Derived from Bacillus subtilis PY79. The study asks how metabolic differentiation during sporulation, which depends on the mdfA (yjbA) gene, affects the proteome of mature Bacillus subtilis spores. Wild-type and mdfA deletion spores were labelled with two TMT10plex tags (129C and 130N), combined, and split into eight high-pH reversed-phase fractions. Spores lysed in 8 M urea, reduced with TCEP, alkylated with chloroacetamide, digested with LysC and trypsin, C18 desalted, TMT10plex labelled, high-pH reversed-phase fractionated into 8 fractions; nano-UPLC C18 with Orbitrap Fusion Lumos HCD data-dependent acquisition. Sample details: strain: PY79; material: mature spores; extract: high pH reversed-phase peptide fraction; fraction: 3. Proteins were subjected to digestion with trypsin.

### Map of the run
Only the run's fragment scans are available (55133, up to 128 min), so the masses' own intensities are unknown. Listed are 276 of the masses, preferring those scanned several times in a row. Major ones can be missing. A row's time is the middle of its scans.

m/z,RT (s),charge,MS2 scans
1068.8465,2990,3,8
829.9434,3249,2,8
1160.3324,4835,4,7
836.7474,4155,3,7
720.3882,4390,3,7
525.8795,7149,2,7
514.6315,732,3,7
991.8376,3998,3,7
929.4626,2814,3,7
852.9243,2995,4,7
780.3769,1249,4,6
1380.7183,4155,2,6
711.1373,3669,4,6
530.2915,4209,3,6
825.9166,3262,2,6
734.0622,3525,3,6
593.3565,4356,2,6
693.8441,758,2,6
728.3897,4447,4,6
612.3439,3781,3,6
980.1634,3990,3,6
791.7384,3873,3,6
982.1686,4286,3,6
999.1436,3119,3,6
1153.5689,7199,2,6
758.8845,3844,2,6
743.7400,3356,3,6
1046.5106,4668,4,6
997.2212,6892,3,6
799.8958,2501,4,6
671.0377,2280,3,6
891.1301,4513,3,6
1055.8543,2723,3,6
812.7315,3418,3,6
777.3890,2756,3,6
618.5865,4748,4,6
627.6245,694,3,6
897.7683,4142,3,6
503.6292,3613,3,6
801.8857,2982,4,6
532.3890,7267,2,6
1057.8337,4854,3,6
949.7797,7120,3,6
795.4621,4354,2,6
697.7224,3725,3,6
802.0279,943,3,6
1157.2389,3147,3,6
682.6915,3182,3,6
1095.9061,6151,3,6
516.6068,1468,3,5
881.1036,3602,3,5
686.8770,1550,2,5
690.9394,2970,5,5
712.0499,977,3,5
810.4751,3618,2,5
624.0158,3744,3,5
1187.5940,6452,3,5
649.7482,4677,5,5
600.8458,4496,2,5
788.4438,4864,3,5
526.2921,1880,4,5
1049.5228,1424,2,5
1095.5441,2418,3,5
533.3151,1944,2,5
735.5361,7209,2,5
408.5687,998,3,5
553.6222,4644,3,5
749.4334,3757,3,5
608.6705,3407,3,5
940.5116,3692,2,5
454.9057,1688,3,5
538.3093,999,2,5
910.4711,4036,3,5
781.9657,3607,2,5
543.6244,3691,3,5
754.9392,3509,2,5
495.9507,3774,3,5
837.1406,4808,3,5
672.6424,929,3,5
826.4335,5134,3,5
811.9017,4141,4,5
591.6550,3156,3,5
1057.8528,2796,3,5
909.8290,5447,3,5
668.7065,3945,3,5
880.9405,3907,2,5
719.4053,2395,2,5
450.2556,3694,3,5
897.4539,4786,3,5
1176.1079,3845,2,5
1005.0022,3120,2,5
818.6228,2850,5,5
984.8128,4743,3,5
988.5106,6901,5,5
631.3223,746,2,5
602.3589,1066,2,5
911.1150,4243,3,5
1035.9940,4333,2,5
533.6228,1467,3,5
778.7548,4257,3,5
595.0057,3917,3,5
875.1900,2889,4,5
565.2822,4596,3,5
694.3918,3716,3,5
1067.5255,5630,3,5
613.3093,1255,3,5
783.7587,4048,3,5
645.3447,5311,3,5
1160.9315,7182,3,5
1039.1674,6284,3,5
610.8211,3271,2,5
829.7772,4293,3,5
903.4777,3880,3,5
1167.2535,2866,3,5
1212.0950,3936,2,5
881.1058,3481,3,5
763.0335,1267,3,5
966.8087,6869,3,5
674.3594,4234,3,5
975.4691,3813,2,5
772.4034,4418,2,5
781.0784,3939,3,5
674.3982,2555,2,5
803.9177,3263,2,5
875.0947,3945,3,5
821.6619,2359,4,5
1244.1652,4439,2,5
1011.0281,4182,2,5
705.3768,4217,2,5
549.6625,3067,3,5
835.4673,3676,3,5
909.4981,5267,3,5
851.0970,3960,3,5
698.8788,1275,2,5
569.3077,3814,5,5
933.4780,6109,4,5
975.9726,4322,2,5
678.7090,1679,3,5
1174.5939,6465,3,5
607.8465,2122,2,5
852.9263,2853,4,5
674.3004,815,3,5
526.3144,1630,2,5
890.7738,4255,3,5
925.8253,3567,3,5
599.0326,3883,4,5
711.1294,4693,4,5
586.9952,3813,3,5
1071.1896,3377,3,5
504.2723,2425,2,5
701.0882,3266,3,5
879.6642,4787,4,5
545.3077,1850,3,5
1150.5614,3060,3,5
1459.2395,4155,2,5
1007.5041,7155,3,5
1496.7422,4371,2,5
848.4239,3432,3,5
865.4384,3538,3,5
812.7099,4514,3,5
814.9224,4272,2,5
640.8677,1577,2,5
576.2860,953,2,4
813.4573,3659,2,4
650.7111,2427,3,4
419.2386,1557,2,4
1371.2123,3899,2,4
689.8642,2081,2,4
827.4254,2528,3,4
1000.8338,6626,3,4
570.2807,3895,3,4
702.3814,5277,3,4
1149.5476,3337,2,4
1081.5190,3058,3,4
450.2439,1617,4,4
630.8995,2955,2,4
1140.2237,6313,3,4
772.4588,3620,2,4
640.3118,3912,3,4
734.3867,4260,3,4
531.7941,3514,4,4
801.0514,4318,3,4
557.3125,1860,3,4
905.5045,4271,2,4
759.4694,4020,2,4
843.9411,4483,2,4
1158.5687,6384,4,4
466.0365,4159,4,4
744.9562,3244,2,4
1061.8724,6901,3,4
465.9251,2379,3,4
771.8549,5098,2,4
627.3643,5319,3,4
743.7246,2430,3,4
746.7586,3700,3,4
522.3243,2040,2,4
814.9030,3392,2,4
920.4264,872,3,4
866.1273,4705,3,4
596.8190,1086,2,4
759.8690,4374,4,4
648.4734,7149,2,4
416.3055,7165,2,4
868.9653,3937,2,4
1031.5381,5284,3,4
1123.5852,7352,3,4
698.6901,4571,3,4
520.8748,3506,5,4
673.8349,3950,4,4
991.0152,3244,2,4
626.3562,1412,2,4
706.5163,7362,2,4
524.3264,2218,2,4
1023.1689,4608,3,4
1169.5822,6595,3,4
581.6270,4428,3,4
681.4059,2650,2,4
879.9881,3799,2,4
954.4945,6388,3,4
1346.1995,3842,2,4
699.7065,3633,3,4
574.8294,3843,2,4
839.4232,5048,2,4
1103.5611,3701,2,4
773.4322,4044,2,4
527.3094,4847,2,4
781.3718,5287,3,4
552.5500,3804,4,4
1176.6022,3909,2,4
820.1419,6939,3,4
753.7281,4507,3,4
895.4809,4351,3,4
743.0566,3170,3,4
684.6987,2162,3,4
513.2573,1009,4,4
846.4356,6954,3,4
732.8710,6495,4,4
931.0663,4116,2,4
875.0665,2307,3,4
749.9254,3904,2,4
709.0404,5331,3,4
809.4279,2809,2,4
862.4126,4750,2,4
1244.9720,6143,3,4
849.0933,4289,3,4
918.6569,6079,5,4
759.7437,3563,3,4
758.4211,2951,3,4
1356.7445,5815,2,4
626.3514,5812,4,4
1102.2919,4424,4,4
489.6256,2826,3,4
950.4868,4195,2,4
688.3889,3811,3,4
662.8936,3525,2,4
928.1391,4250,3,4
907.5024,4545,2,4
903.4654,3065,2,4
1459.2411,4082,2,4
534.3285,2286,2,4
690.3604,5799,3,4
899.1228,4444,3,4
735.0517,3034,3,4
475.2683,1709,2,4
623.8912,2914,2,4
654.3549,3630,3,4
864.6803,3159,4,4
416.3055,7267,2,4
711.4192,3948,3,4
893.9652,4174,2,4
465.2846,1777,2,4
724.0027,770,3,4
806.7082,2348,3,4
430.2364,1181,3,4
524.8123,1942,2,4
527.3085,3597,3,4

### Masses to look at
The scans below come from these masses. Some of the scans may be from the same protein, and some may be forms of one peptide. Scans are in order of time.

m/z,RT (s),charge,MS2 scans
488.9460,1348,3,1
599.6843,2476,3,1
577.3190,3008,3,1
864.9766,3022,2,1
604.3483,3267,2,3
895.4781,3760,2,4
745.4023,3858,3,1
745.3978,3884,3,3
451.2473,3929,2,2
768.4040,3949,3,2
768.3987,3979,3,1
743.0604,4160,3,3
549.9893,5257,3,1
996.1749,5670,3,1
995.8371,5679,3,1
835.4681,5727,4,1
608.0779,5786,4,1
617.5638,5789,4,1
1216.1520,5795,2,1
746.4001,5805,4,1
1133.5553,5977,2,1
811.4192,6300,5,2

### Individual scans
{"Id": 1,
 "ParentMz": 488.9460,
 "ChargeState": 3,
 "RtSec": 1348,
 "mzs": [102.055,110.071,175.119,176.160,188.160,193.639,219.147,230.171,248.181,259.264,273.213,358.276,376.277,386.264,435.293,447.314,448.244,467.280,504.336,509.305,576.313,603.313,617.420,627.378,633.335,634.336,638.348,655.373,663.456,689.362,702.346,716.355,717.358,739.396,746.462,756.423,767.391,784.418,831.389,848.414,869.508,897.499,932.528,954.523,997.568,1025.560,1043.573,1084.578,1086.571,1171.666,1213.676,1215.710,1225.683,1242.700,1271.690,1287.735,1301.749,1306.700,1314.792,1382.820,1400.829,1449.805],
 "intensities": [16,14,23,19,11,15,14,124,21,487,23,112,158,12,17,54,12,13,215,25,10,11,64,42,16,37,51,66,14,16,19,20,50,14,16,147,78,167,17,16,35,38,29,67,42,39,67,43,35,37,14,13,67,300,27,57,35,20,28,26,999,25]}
Shortlist: {"(tmt)-RM(ox)GEELGAK(tmt)": 0.99}
Protein: DNA polymerase I (polA, O34996)
Assigned peaks: 376.277 = y1, 447.314 = y2, 504.336 = y3, 617.420 = y4, 746.462 = y5, 932.528 = y7, 193.639 = b1^2+, 848.414 = b5, 655.373 = b4-64, 702.346 = b4-17, 784.418 = b5-64, 831.389 = b5-17, 897.499 = b6-64, 954.523 = b7-64, 1025.560 = b8-64, 358.276 = a1, 102.055 = imm. E, 230.171 = whole tag

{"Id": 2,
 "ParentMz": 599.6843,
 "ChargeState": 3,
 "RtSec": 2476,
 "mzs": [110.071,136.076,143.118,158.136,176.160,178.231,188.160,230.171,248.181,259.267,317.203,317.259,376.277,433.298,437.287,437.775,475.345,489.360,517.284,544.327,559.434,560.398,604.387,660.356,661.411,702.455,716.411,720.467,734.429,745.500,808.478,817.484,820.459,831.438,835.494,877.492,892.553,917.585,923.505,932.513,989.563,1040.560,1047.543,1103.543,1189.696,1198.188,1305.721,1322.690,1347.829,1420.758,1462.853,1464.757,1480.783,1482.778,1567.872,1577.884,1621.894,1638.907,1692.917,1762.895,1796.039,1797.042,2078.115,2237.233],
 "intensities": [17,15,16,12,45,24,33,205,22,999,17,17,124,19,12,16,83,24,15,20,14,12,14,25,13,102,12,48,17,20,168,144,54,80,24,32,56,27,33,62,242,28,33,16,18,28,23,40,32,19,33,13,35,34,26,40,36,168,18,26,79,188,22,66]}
Shortlist: {"(tmt)-SAEK(tmt)DGFEVK(tmt)": 0.99}
Protein: DNA polymerase I (polA, O34996)
Assigned peaks: 376.277 = y1, 475.345 = y2, 604.387 = y3, 808.478 = y5, 923.505 = y6, 317.203 = b1, 517.284 = b3, 437.775 = b4^2+, 989.563 = b5, 734.429 = y4-17, 1797.042 = precursor, 230.171 = whole tag

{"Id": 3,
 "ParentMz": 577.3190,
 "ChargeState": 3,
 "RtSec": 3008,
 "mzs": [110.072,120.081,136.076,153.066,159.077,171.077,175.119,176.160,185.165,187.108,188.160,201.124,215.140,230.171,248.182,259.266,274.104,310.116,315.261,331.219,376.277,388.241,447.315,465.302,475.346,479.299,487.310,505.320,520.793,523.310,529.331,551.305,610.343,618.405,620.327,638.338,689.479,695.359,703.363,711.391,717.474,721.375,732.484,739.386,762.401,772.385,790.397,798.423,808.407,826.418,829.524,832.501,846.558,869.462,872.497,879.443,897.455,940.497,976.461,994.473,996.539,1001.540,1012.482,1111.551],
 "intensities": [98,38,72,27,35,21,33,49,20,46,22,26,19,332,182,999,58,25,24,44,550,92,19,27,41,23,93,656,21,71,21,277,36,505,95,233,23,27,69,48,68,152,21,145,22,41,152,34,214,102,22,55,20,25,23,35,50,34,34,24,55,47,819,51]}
Shortlist: {"(tmt)-TGYSTSADVLEK(tmt) picked at isotope +1": 0.99}
Protein: DNA polymerase I (polA, O34996)
Assigned peaks: 376.277 = y1, 505.320 = y2, 618.405 = y3, 717.474 = y4, 832.501 = y5, 331.219 = b1, 388.241 = b2, 551.305 = b3, 638.338 = b4, 739.386 = b5, 826.418 = b6, 897.455 = b7, 1012.482 = b8, 1111.551 = b9, 487.310 = y2-18, 620.327 = b4-18, 721.375 = b5-18, 808.407 = b6-18, 879.443 = b7-18, 994.473 = b8-18, 523.310 = a3, 610.343 = a4, 711.391 = a5, 798.423 = a6, 869.462 = a7, 159.077 = int SA, 274.104 = int SAD, 136.076 = imm. Y, 230.171 = whole tag

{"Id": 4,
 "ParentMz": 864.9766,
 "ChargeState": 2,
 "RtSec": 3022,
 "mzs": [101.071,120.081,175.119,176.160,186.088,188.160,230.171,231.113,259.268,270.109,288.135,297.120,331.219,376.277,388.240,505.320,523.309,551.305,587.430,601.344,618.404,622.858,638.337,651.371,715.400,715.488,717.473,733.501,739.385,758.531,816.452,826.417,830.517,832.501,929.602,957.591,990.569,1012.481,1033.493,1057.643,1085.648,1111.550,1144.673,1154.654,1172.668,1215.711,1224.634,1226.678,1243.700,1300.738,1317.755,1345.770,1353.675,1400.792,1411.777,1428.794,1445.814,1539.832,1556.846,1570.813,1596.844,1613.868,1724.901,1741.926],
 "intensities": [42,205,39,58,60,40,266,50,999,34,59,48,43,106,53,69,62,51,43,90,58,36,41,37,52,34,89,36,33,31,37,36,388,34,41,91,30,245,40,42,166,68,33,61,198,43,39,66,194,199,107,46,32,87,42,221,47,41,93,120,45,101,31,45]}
Shortlist: {"(tmt)-TGYSTSADVLEK(tmt)": 0.99}
Protein: DNA polymerase I (polA, O34996)
Assigned peaks: 376.277 = y1, 505.320 = y2, 618.404 = y3, 717.473 = y4, 832.501 = y5, 990.569 = y7, 331.219 = b1, 388.240 = b2, 551.305 = b3, 638.337 = b4, 739.385 = b5, 826.417 = b6, 1012.481 = b8, 1111.550 = b9, 1224.634 = b10, 1353.675 = b11, 523.309 = a3, 230.171 = whole tag

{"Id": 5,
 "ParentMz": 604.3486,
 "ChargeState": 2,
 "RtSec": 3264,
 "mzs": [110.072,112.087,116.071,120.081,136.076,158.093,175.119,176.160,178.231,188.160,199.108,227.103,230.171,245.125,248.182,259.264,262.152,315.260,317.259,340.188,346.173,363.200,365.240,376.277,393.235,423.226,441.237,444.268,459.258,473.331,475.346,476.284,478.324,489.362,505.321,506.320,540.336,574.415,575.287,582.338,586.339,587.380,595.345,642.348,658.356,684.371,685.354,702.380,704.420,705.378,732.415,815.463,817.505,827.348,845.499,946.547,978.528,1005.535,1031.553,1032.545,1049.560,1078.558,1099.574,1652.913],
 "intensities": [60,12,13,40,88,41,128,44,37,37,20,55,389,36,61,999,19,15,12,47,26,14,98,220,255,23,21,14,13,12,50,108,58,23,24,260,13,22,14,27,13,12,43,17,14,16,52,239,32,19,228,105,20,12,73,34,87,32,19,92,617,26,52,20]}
Shortlist: {"(tmt)-YIPELTSR": 0.99}
Protein: DNA polymerase I (polA, O34996)
Assigned peaks: 175.119 = y1, 262.152 = y2, 363.200 = y3, 476.284 = y4, 702.380 = y6, 815.463 = y7, 393.235 = b1, 506.320 = b2, 732.415 = b4, 845.499 = b5, 946.547 = b6, 158.093 = y1-17, 245.125 = y2-17, 346.173 = y3-17, 459.258 = y4-17, 684.371 = y6-18, 685.354 = y6-17, 365.240 = a1, 478.324 = a2, 704.420 = a4, 817.505 = a5, 595.345 = precursor-18^2+, 340.188 = int IPE, 441.237 = int PELT, 112.087 = imm. R-17, 136.076 = imm. Y, 230.171 = whole tag

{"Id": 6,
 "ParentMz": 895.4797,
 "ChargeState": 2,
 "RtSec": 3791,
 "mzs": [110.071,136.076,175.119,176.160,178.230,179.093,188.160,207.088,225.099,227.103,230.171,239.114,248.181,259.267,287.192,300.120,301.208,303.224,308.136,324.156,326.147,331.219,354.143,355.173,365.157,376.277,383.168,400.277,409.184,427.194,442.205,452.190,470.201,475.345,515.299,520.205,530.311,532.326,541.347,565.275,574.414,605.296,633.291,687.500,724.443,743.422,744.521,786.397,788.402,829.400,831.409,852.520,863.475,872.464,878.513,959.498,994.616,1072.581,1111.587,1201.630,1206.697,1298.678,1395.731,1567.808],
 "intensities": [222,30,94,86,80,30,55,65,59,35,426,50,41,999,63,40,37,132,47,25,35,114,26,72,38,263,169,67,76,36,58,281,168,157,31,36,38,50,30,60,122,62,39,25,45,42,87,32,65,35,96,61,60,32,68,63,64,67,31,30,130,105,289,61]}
Shortlist: no reliable match

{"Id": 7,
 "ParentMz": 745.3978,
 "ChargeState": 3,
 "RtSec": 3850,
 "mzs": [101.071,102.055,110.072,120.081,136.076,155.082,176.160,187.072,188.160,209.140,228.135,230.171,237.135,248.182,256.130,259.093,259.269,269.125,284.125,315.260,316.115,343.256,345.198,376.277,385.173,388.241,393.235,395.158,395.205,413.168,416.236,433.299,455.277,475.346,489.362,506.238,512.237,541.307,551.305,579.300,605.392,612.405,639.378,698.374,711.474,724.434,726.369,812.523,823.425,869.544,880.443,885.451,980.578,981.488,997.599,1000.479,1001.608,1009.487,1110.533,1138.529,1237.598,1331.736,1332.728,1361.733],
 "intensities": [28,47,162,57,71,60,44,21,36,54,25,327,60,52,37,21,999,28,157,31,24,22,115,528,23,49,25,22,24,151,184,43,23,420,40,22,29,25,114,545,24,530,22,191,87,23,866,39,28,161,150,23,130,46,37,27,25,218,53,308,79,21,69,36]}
Shortlist: {"(tmt)-DAYFPGEEVQGTVHVK(tmt)": 0.99}
Protein: Sporulation-control protein spo0M (spo0M, P71088)
Assigned peaks: 376.277 = y1, 475.346 = y2, 612.405 = y3, 711.474 = y4, 812.523 = y5, 869.544 = y6, 997.599 = y7, 345.198 = b1, 416.236 = b2, 579.300 = b3, 726.369 = b4, 823.425 = b5, 880.443 = b6, 1009.487 = b7, 1138.529 = b8, 1237.598 = b9, 980.578 = y7-17, 388.241 = a2, 551.305 = a3, 698.374 = a4, 981.488 = a7, 1110.533 = a8, 155.082 = int PG, 187.072 = int GE, 209.140 = int VH-28, 228.135 = int VQ, 237.135 = int VH, 259.093 = int EE, 284.125 = int PGE, 316.115 = int GEE, 395.205 = int GTVH, 413.168 = int PGEE, 512.237 = int PGEEV, 101.071 = imm. Q, 102.055 = imm. E, 110.072 = imm. H, 120.081 = imm. F, 136.076 = imm. Y, 230.171 = whole tag

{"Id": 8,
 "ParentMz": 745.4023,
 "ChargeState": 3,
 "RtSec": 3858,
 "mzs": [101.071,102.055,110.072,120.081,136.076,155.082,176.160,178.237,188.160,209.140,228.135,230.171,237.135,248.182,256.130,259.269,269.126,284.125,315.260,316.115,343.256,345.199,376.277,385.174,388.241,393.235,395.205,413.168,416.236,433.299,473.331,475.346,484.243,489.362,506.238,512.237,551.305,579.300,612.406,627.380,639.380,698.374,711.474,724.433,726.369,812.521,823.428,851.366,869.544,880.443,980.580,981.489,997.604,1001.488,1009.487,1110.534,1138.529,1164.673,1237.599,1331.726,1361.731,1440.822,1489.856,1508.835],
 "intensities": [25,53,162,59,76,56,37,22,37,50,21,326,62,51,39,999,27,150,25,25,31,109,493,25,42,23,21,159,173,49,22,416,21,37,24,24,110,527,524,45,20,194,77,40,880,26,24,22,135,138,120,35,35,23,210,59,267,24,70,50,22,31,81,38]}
Same precursor as scan 7 and at about the same time. The peaks in common include that scan's b9, y1, y2, y3, y4, y5, y6 and y7.
Shortlist: {"(tmt)-DAYFPGEEVQGTVHVK(tmt)": 0.99}
Protein: Sporulation-control protein spo0M (spo0M, P71088)
Assigned peaks: 376.277 = y1, 475.346 = y2, 612.406 = y3, 711.474 = y4, 812.521 = y5, 869.544 = y6, 997.604 = y7, 1508.835 = y12, 345.199 = b1, 416.236 = b2, 579.300 = b3, 726.369 = b4, 823.428 = b5, 880.443 = b6, 1009.487 = b7, 1138.529 = b8, 1237.599 = b9, 980.580 = y7-17, 388.241 = a2, 551.305 = a3, 698.374 = a4, 981.489 = a7, 1110.534 = a8, 155.082 = int PG, 209.140 = int VH-28, 228.135 = int VQ, 237.135 = int VH, 284.125 = int PGE, 316.115 = int GEE, 395.205 = int GTVH, 413.168 = int PGEE, 512.237 = int PGEEV, 101.071 = imm. Q, 102.055 = imm. E, 110.072 = imm. H, 120.081 = imm. F, 136.076 = imm. Y, 230.171 = whole tag

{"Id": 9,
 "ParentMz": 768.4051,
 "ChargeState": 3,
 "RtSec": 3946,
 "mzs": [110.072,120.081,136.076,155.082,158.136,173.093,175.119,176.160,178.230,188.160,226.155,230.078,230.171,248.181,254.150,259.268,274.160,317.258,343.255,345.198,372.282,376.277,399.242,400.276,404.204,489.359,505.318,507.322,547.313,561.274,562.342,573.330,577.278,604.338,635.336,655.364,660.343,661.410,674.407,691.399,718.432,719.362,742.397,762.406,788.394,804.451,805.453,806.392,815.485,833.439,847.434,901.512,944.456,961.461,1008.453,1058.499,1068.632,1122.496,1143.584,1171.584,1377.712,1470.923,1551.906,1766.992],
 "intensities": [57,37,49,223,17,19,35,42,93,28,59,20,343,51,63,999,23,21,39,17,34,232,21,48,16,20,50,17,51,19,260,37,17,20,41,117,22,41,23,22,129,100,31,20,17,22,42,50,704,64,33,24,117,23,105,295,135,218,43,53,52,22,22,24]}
Shortlist: {"(tmt)-GLM(ox)GDSSDNIPGVPGVGEK(tmt)": 0.99}
Protein: DNA polymerase I (polA, O34996)
Assigned peaks: 376.277 = y1, 505.318 = y2, 562.342 = y3, 661.410 = y4, 718.432 = y5, 815.485 = y6, 1068.632 = y9, 400.276 = b2, 547.313 = b3, 604.338 = b4, 719.362 = b5, 806.392 = b6, 1008.453 = b8, 1122.496 = b9, 399.242 = y6-18^2+, 655.364 = b5-64, 742.397 = b6-64, 944.456 = b8-64, 1058.499 = b9-64, 1171.584 = b10-64, 372.282 = a2, 762.406 = precursor-18^3+, 254.150 = int PGV, 230.171 = whole tag

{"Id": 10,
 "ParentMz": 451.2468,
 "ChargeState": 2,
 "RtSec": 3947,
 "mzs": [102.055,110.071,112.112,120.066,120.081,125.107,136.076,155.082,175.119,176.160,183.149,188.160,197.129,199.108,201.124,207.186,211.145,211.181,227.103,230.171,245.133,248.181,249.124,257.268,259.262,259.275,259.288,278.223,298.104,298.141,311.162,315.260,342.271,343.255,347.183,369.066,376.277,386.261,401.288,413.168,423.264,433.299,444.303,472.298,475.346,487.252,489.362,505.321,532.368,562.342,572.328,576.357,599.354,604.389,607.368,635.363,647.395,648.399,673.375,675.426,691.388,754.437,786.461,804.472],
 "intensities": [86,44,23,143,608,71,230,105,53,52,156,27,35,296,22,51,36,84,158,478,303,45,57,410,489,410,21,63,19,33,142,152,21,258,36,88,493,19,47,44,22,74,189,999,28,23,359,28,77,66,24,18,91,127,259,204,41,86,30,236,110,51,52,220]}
Shortlist: none found

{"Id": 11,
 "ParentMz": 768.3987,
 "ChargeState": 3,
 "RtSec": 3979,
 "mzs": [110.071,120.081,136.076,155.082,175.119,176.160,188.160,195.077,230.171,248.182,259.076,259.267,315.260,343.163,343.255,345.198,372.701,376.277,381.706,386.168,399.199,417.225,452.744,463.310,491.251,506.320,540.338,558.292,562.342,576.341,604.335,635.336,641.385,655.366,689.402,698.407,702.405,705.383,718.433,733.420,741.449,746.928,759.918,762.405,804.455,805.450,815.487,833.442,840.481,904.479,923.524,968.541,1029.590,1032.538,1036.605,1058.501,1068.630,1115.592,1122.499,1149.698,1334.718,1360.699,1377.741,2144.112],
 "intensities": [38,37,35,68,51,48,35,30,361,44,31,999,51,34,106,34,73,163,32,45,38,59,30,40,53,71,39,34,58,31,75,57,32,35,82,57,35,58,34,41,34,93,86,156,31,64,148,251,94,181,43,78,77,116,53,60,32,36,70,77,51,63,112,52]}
The same precursor as scan 9. Shared peaks include that scan's b4, b9, y1, y3, y5, y6 and y9.
Shortlist: {"(tmt)-GLM(ox)GDSSDNIPGVPGVGEK(tmt)": 0.90}
Protein: DNA polymerase I (polA, O34996)
Assigned peaks: 376.277 = y1, 562.342 = y3, 718.433 = y5, 815.487 = y6, 1068.630 = y9, 604.335 = b4, 1122.499 = b9, 540.338 = b4-64, 655.366 = b5-64, 1058.501 = b9-64, 576.341 = a4, 762.405 = precursor-18^3+, 230.171 = whole tag

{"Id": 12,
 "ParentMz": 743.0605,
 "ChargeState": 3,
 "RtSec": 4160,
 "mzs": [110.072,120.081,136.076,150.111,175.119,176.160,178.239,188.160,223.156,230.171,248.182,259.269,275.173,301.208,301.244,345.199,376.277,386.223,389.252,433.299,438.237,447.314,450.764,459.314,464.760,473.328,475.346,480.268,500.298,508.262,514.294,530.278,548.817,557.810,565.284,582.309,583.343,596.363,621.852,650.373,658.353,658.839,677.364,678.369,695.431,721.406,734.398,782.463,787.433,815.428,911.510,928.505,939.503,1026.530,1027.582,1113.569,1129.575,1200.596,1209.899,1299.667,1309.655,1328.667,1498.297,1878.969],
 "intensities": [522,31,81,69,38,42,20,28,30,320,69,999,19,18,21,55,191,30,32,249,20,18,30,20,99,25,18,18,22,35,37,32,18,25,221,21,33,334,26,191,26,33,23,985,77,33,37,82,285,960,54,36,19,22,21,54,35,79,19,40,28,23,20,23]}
Shortlist: {"(tmt)-DYGLHIVSSDESVYGK(tmt)": 0.99}
Protein: DNA polymerase I (polA, O34996)
Assigned peaks: 376.277 = y1, 433.299 = y2, 596.363 = y3, 695.431 = y4, 782.463 = y5, 911.510 = y6, 1026.530 = y7, 1113.569 = y8, 1200.596 = y9, 1299.667 = y10, 345.199 = b1, 508.262 = b2, 565.284 = b3, 678.369 = b4, 815.428 = b5, 928.505 = b6, 464.760 = b6^2+, 1027.582 = b7, 514.294 = b7^2+, 557.810 = b8^2+, 658.839 = b10^2+, 480.268 = a2, 650.373 = a4, 787.433 = a5, 110.072 = imm. H, 136.076 = imm. Y, 230.171 = whole tag

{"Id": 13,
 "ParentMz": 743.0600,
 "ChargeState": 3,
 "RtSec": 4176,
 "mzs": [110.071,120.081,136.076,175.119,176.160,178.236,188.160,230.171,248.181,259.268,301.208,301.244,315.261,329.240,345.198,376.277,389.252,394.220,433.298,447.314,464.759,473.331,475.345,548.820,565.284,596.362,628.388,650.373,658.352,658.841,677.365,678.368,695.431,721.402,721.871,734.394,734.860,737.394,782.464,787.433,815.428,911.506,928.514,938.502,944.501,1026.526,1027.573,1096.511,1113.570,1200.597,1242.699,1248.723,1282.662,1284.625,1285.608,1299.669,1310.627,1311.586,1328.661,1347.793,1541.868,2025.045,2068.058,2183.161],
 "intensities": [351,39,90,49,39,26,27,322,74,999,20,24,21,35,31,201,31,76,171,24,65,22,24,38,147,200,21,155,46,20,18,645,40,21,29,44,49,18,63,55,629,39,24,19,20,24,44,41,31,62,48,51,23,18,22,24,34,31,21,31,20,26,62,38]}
The same precursor as scan 12 and at about the same time. The peaks in common include scan 12's y3, y4, y5, y6, y7, y8, y9 and y10.
Shortlist: {"(tmt)-DYGLHIVSSDESVYGK(tmt)": 0.99}
Protein: DNA polymerase I (polA, O34996)
Assigned peaks: 376.277 = y1, 433.298 = y2, 596.362 = y3, 695.431 = y4, 782.464 = y5, 911.506 = y6, 1026.526 = y7, 1113.570 = y8, 1200.597 = y9, 1299.669 = y10, 345.198 = b1, 565.284 = b3, 678.368 = b4, 815.428 = b5, 928.514 = b6, 464.759 = b6^2+, 1027.573 = b7, 658.841 = b10^2+, 650.373 = a4, 787.433 = a5, 110.071 = imm. H, 136.076 = imm. Y, 230.171 = whole tag

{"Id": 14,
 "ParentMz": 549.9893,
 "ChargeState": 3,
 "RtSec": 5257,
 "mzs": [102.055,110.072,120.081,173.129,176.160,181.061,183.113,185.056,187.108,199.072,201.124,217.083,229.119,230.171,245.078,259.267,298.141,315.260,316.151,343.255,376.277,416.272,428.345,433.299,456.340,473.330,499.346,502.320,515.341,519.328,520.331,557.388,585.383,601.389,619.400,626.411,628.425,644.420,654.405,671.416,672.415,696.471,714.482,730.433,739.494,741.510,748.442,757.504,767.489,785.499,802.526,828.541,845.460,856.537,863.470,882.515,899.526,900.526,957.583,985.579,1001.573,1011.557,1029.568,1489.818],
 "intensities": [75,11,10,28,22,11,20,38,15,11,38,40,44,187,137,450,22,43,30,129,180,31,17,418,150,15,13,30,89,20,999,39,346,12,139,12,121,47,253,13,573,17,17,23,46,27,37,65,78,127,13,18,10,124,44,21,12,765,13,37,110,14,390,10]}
Shortlist: {"(tmt)-LLESIDEVSGK(tmt)": 0.99}
Protein: DNA polymerase I (polA, O34996)
Assigned peaks: 376.277 = y1, 433.299 = y2, 520.331 = y3, 619.400 = y4, 748.442 = y5, 863.470 = y6, 343.255 = b1, 456.340 = b2, 585.383 = b3, 672.415 = b4, 785.499 = b5, 900.526 = b6, 1029.568 = b7, 416.272 = y2-17, 502.320 = y3-18, 601.389 = y4-18, 730.433 = y5-18, 845.460 = y6-18, 654.405 = b4-18, 767.489 = b5-18, 882.515 = b6-18, 1011.557 = b7-18, 315.260 = a1, 428.345 = a2, 557.388 = a3, 644.420 = a4, 757.504 = a5, 1001.573 = a7, 173.129 = int SI-28, 183.113 = int SI-18, 187.108 = int VS, 199.072 = int ES-18, 201.124 = int SI, 217.083 = int ES, 229.119 = int ID, 245.078 = int DE, 298.141 = int SID-18, 316.151 = int SID, 102.055 = imm. E, 230.171 = whole tag

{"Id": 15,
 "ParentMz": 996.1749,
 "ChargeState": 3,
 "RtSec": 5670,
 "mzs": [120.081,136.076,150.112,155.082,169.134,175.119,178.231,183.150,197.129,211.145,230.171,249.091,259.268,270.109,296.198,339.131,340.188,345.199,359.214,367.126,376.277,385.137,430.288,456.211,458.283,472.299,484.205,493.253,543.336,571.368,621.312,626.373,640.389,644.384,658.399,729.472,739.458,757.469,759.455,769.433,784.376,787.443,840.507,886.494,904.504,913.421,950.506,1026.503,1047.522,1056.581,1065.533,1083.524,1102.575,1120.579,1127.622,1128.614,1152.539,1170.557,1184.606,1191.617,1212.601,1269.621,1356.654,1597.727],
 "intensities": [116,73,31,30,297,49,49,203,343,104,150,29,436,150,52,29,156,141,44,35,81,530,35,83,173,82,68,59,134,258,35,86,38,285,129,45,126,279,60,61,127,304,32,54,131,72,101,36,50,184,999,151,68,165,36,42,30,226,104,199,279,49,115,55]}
Shortlist: {"(tmt)-ELATIM(ox)TDAPIEVSVSGLEYQGFNR picked at isotope +1": 0.99}
Protein: DNA polymerase I (polA, O34996)
Assigned peaks: 175.119 = y1, 493.253 = y4, 621.312 = y5, 784.376 = y6, 913.421 = y7, 1026.503 = y8, 1083.524 = y9, 1170.557 = y10, 1269.621 = y11, 1356.654 = y12, 359.214 = b1, 472.299 = b2, 543.336 = b3, 644.384 = b4, 757.469 = b5, 904.504 = b6, 1120.579 = b8, 1191.617 = b9, 1152.539 = y10-18, 626.373 = b4-18, 739.458 = b5-18, 840.507 = b6-64, 886.494 = b6-18, 1056.581 = b8-64, 1102.575 = b8-18, 1127.622 = b9-64, 729.472 = a5, 340.188 = int PIE, 120.081 = imm. F, 136.076 = imm. Y, 230.171 = whole tag

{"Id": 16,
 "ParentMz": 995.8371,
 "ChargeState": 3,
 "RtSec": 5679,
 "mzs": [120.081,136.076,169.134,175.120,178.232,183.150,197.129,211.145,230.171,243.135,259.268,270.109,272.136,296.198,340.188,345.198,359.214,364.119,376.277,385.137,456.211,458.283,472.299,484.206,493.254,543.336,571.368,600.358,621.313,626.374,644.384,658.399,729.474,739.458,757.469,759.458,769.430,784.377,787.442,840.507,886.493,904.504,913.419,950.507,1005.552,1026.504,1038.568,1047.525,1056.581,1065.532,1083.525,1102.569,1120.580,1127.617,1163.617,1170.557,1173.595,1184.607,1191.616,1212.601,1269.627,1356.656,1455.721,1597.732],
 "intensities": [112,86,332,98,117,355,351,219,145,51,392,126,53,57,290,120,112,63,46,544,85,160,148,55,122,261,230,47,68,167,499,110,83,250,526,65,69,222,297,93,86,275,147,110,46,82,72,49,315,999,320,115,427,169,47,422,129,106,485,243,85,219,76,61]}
Shortlist: {"(tmt)-ELATIM(ox)TDAPIEVSVSGLEYQGFNR": 0.99}
Protein: DNA polymerase I (polA, O34996)
Assigned peaks: 175.120 = y1, 493.254 = y4, 621.313 = y5, 784.377 = y6, 913.419 = y7, 1026.504 = y8, 1083.525 = y9, 1170.557 = y10, 1269.627 = y11, 1356.656 = y12, 1455.721 = y13, 359.214 = b1, 472.299 = b2, 543.336 = b3, 644.384 = b4, 757.469 = b5, 904.504 = b6, 1005.552 = b7, 1120.580 = b8, 1191.616 = b9, 272.136 = y2-17, 626.374 = b4-18, 739.458 = b5-18, 840.507 = b6-64, 886.493 = b6-18, 1056.581 = b8-64, 1102.569 = b8-18, 1127.617 = b9-64, 729.474 = a5, 1163.617 = a9, 183.150 = int PI-28, 211.145 = int PI, 243.135 = int IE, 340.188 = int PIE, 364.119 = int M(ox)TD, 120.081 = imm. F, 136.076 = imm. Y, 230.171 = whole tag

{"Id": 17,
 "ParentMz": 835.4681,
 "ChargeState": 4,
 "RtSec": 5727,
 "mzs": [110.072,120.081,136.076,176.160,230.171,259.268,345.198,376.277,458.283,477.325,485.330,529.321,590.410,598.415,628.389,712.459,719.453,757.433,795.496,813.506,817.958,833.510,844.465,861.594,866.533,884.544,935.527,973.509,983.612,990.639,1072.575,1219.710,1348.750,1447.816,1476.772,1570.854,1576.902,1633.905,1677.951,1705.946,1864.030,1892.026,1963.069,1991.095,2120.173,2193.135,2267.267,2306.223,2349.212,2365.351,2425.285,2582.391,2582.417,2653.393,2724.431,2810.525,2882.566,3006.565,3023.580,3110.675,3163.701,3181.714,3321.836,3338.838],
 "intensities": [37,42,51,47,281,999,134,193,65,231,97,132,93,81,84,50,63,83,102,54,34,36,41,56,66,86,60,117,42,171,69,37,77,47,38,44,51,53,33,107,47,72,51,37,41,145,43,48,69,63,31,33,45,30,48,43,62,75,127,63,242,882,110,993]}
Shortlist: {"(tmt)-DIAVESEVFK(tmt)EWVENDEQK(tmt)K(tmt)": 0.90}
Protein: DNA polymerase I (polA, O34996)
Assigned peaks: 376.277 = y1, 861.594 = y3, 990.639 = y4, 1219.710 = y6, 1348.750 = y7, 1447.816 = y8, 1633.905 = y9, 2267.267 = y12, 2582.417 = y15, 2810.525 = y17, 345.198 = b1, 458.283 = b2, 529.321 = b3, 628.389 = b4, 757.433 = b5, 844.465 = b6, 973.509 = b7, 1072.575 = b8, 1576.902 = b10, 1705.946 = b11, 1892.026 = b12, 1991.095 = b13, 2349.212 = b16, 1677.951 = a11, 1864.030 = a12, 3338.838 = precursor, 120.081 = imm. F, 230.171 = whole tag

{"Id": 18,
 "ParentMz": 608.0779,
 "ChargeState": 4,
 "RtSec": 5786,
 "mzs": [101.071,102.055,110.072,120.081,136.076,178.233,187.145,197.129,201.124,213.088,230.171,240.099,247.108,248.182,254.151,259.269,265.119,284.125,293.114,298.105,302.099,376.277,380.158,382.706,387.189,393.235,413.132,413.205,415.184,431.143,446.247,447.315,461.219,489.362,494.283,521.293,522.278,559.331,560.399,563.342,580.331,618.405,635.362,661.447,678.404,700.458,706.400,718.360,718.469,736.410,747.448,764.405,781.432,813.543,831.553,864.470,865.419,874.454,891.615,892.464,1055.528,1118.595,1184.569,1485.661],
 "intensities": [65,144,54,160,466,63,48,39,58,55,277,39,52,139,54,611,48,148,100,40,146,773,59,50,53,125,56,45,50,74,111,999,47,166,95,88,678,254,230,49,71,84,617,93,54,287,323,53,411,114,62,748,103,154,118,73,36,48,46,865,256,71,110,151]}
Shortlist: {"(tmt)-YELEQYEADDIIGTLAK(tmt)": 0.99}
Protein: DNA polymerase I (polA, O34996)
Assigned peaks: 376.277 = y1, 447.315 = y2, 560.399 = y3, 661.447 = y4, 718.469 = y5, 831.553 = y6, 393.235 = b1, 522.278 = b2, 635.362 = b3, 764.405 = b4, 892.464 = b5, 1055.528 = b6, 1184.569 = b7, 1485.661 = b10, 700.458 = y5-18, 813.543 = y6-18, 874.454 = b5-18, 494.283 = a2, 736.410 = a4, 864.470 = a5, 265.119 = int YE-28, 293.114 = int YE, 302.099 = int ADD, 415.184 = int ADDI, 431.143 = int EADD, 101.071 = imm. Q, 102.055 = imm. E, 136.076 = imm. Y, 230.171 = whole tag

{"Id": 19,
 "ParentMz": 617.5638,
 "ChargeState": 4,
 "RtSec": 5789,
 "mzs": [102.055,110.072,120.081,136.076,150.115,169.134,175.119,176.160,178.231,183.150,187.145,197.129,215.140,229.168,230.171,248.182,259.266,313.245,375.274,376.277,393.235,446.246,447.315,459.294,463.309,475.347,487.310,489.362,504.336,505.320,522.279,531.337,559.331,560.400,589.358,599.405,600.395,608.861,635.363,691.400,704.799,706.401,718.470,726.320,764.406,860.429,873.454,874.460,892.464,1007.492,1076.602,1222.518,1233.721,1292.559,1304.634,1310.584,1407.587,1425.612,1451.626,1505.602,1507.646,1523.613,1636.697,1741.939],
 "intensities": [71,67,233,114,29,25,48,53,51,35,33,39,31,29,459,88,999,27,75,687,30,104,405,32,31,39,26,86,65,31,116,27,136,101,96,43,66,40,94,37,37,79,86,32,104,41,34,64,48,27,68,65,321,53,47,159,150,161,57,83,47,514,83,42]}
Compared with scan 18, the neutral mass is about 37.94 Da heavier. The peaks in common include that scan's b2, b3, b4, b5, y1, y2, y3 and y5. Moved by the same mass: scan 18's b7 to 1222.518, b10 to 1523.613.
Shortlist: {"(tmt)-YELEQYEADDIIGTLAK(tmt) with a calcium ion in place of two protons (+37.947 Da) (unlocalised)": 0.90}
Protein: DNA polymerase I (polA, O34996)
Assigned peaks: 376.277 = y1, 447.315 = y2, 560.400 = y3, 718.470 = y5, 393.235 = b1, 522.279 = b2, 635.363 = b3, 764.406 = b4, 892.464 = b5, 1222.518 = b7, 1523.613 = b10, 1636.697 = b11, 874.460 = b5-18, 1505.602 = b10-18, 102.055 = imm. E, 136.076 = imm. Y, 230.171 = whole tag

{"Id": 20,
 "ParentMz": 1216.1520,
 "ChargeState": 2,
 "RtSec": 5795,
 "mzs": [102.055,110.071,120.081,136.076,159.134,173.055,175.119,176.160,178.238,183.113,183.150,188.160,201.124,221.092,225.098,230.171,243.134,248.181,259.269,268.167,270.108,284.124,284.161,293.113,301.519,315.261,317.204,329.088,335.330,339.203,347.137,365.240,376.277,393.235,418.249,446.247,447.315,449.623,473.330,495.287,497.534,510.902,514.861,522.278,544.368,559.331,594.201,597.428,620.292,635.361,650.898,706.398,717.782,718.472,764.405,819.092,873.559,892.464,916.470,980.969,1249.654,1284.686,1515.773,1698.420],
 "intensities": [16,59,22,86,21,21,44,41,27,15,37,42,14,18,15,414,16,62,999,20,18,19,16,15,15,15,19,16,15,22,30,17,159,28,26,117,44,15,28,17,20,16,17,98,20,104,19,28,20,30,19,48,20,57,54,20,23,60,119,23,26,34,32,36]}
Shortlist: {"(tmt)-YELEQYEADDIIGTLAK(tmt) picked at isotope +2": 0.99}
Protein: DNA polymerase I (polA, O34996)
Assigned peaks: 376.277 = y1, 447.315 = y2, 718.472 = y5, 393.235 = b1, 522.278 = b2, 635.361 = b3, 764.405 = b4, 892.464 = b5, 365.240 = a1, 102.055 = imm. E, 136.076 = imm. Y, 230.171 = whole tag

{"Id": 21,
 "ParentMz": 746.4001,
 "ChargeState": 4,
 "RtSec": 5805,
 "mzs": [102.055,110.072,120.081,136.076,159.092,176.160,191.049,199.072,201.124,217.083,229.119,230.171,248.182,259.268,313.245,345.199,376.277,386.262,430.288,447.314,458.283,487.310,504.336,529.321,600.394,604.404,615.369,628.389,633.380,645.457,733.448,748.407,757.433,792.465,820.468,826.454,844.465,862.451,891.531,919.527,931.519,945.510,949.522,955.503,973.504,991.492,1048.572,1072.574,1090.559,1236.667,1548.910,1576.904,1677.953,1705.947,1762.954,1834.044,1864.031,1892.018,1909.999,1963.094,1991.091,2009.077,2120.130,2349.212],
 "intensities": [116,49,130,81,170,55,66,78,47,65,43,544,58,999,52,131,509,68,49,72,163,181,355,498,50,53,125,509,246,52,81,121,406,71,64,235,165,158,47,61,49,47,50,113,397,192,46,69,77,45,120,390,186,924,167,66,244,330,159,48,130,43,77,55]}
Shortlist: {"(tmt)-DIAVESEVFK(tmt)EWVENDEQK(tmt) picked at isotope +1": 0.99}
Protein: DNA polymerase I (polA, O34996)
Assigned peaks: 376.277 = y1, 504.336 = y2, 633.380 = y3, 748.407 = y4, 862.451 = y5, 991.492 = y6, 1090.559 = y7, 1762.954 = y10, 1909.999 = y11, 955.503 = y11^2+, 2009.077 = y12, 345.199 = b1, 458.283 = b2, 529.321 = b3, 628.389 = b4, 757.433 = b5, 844.465 = b6, 973.504 = b7, 1072.574 = b8, 1576.904 = b10, 1705.947 = b11, 1892.018 = b12, 1991.091 = b13, 2120.130 = b14, 2349.212 = b16, 487.310 = y2-17, 615.369 = y3-18, 826.454 = b6-18, 430.288 = a2, 600.394 = a4, 945.510 = a7, 1548.910 = a10, 1677.953 = a11, 1864.031 = a12, 1963.094 = a13, 199.072 = int ES-18, 201.124 = int VE-28, 217.083 = int ES, 229.119 = int VE, 604.404 = int VFK(tmt), 733.448 = int EVFK(tmt), 102.055 = imm. E, 120.081 = imm. F, 159.092 = imm. W, 230.171 = whole tag

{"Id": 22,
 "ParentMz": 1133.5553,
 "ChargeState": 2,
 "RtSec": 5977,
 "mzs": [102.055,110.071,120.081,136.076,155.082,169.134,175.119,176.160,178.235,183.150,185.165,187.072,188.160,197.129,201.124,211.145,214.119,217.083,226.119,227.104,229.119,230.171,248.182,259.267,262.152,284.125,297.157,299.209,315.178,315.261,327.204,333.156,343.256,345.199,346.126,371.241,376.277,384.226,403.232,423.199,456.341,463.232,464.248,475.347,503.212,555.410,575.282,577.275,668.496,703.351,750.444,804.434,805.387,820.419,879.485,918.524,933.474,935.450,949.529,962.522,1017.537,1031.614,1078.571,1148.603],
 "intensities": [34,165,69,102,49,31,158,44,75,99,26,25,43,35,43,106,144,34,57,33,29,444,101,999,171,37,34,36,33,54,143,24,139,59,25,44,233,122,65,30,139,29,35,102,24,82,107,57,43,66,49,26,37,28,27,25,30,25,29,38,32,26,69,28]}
Shortlist: unidentified

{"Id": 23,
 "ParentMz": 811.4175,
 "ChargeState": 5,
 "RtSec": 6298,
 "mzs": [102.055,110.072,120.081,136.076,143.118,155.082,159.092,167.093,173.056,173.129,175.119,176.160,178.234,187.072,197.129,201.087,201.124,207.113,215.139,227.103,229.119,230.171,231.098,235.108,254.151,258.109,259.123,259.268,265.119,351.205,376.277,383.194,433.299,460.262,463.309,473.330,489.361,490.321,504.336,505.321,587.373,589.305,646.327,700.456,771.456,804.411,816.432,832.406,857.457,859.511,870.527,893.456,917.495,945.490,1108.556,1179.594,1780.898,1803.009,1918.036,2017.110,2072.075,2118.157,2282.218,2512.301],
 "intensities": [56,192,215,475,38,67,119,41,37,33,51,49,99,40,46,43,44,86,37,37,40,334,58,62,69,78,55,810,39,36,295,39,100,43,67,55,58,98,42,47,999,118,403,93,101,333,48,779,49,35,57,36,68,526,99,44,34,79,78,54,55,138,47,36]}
Shortlist: {"(tmt)-TEEGWIYAEGLTEYTVDEENRLLM(ox)AGHLPGGK(tmt)": 0.90}
Protein: Uncharacterized protein YojF (yojF, O31858)
Assigned peaks: 376.277 = y1, 433.299 = y2, 490.321 = y3, 587.373 = y4, 700.456 = y5, 460.262 = b2, 589.305 = b3, 646.327 = b4, 832.406 = b5, 945.490 = b6, 1108.556 = b7, 1179.594 = b8, 1803.009 = y15-64, 1918.036 = y16-64, 2017.110 = y17-64, 2118.157 = y18-64, 804.411 = a5, 917.495 = a6, 155.082 = int PG, 173.129 = int TV-28, 187.072 = int EG, 197.129 = int LT-18, 201.087 = int AE, 201.124 = int TV, 207.113 = int YA-28, 215.139 = int LT, 231.098 = int TE, 235.108 = int YA, 258.109 = int AEG, 265.119 = int YT, 102.055 = imm. E, 110.072 = imm. H, 136.076 = imm. Y, 159.092 = imm. W, 230.171 = whole tag

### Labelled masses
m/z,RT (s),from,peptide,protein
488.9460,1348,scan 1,(tmt)-RM(ox)GEELGAK(tmt),polA
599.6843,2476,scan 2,(tmt)-SAEK(tmt)DGFEVK(tmt),polA
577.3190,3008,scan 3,(tmt)-TGYSTSADVLEK(tmt) picked at isotope +1,polA
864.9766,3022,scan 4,(tmt)-TGYSTSADVLEK(tmt),polA
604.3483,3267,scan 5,(tmt)-YIPELTSR,polA
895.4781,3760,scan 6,no label,-
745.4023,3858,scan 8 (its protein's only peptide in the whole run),(tmt)-DAYFPGEEVQGTVHVK(tmt),spo0M (rests on one peptide)
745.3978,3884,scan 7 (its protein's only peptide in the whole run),(tmt)-DAYFPGEEVQGTVHVK(tmt),spo0M (rests on one peptide)
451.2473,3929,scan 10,no label,-
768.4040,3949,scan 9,(tmt)-GLM(ox)GDSSDNIPGVPGVGEK(tmt),polA
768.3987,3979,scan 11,(tmt)-GLM(ox)GDSSDNIPGVPGVGEK(tmt),polA
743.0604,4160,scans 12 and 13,(tmt)-DYGLHIVSSDESVYGK(tmt),polA
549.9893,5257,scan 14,(tmt)-LLESIDEVSGK(tmt),polA
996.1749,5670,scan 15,(tmt)-ELATIM(ox)TDAPIEVSVSGLEYQGFNR picked at isotope +1,polA
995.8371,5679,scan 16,(tmt)-ELATIM(ox)TDAPIEVSVSGLEYQGFNR,polA
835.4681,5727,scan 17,(tmt)-DIAVESEVFK(tmt)EWVENDEQK(tmt)K(tmt),polA
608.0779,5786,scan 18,(tmt)-YELEQYEADDIIGTLAK(tmt),polA
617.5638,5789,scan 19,(tmt)-YELEQYEADDIIGTLAK(tmt) with a calcium ion in place of two protons (+37.947 Da) (unlocalised),polA
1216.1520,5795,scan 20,(tmt)-YELEQYEADDIIGTLAK(tmt) picked at isotope +2,polA
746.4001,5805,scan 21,(tmt)-DIAVESEVFK(tmt)EWVENDEQK(tmt) picked at isotope +1,polA
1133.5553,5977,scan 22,no label,-
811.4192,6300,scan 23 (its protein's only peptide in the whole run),(tmt)-TEEGWIYAEGLTEYTVDEENRLLM(ox)AGHLPGGK(tmt),yojF (rests on one peptide)

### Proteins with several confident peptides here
- Scans 1, 2, 3, 4, 5, 9, 11, 12, 13, 14, 15, 16, 17, 18, 19, 20 and 21: 11 peptides of DNA polymerase I (polA, O34996). These scans cover residues 105-131, 183-201, 216-226, 244-268, 353-372, 420-435, 506-514, 556-567 and 776-783 of its 880 residues.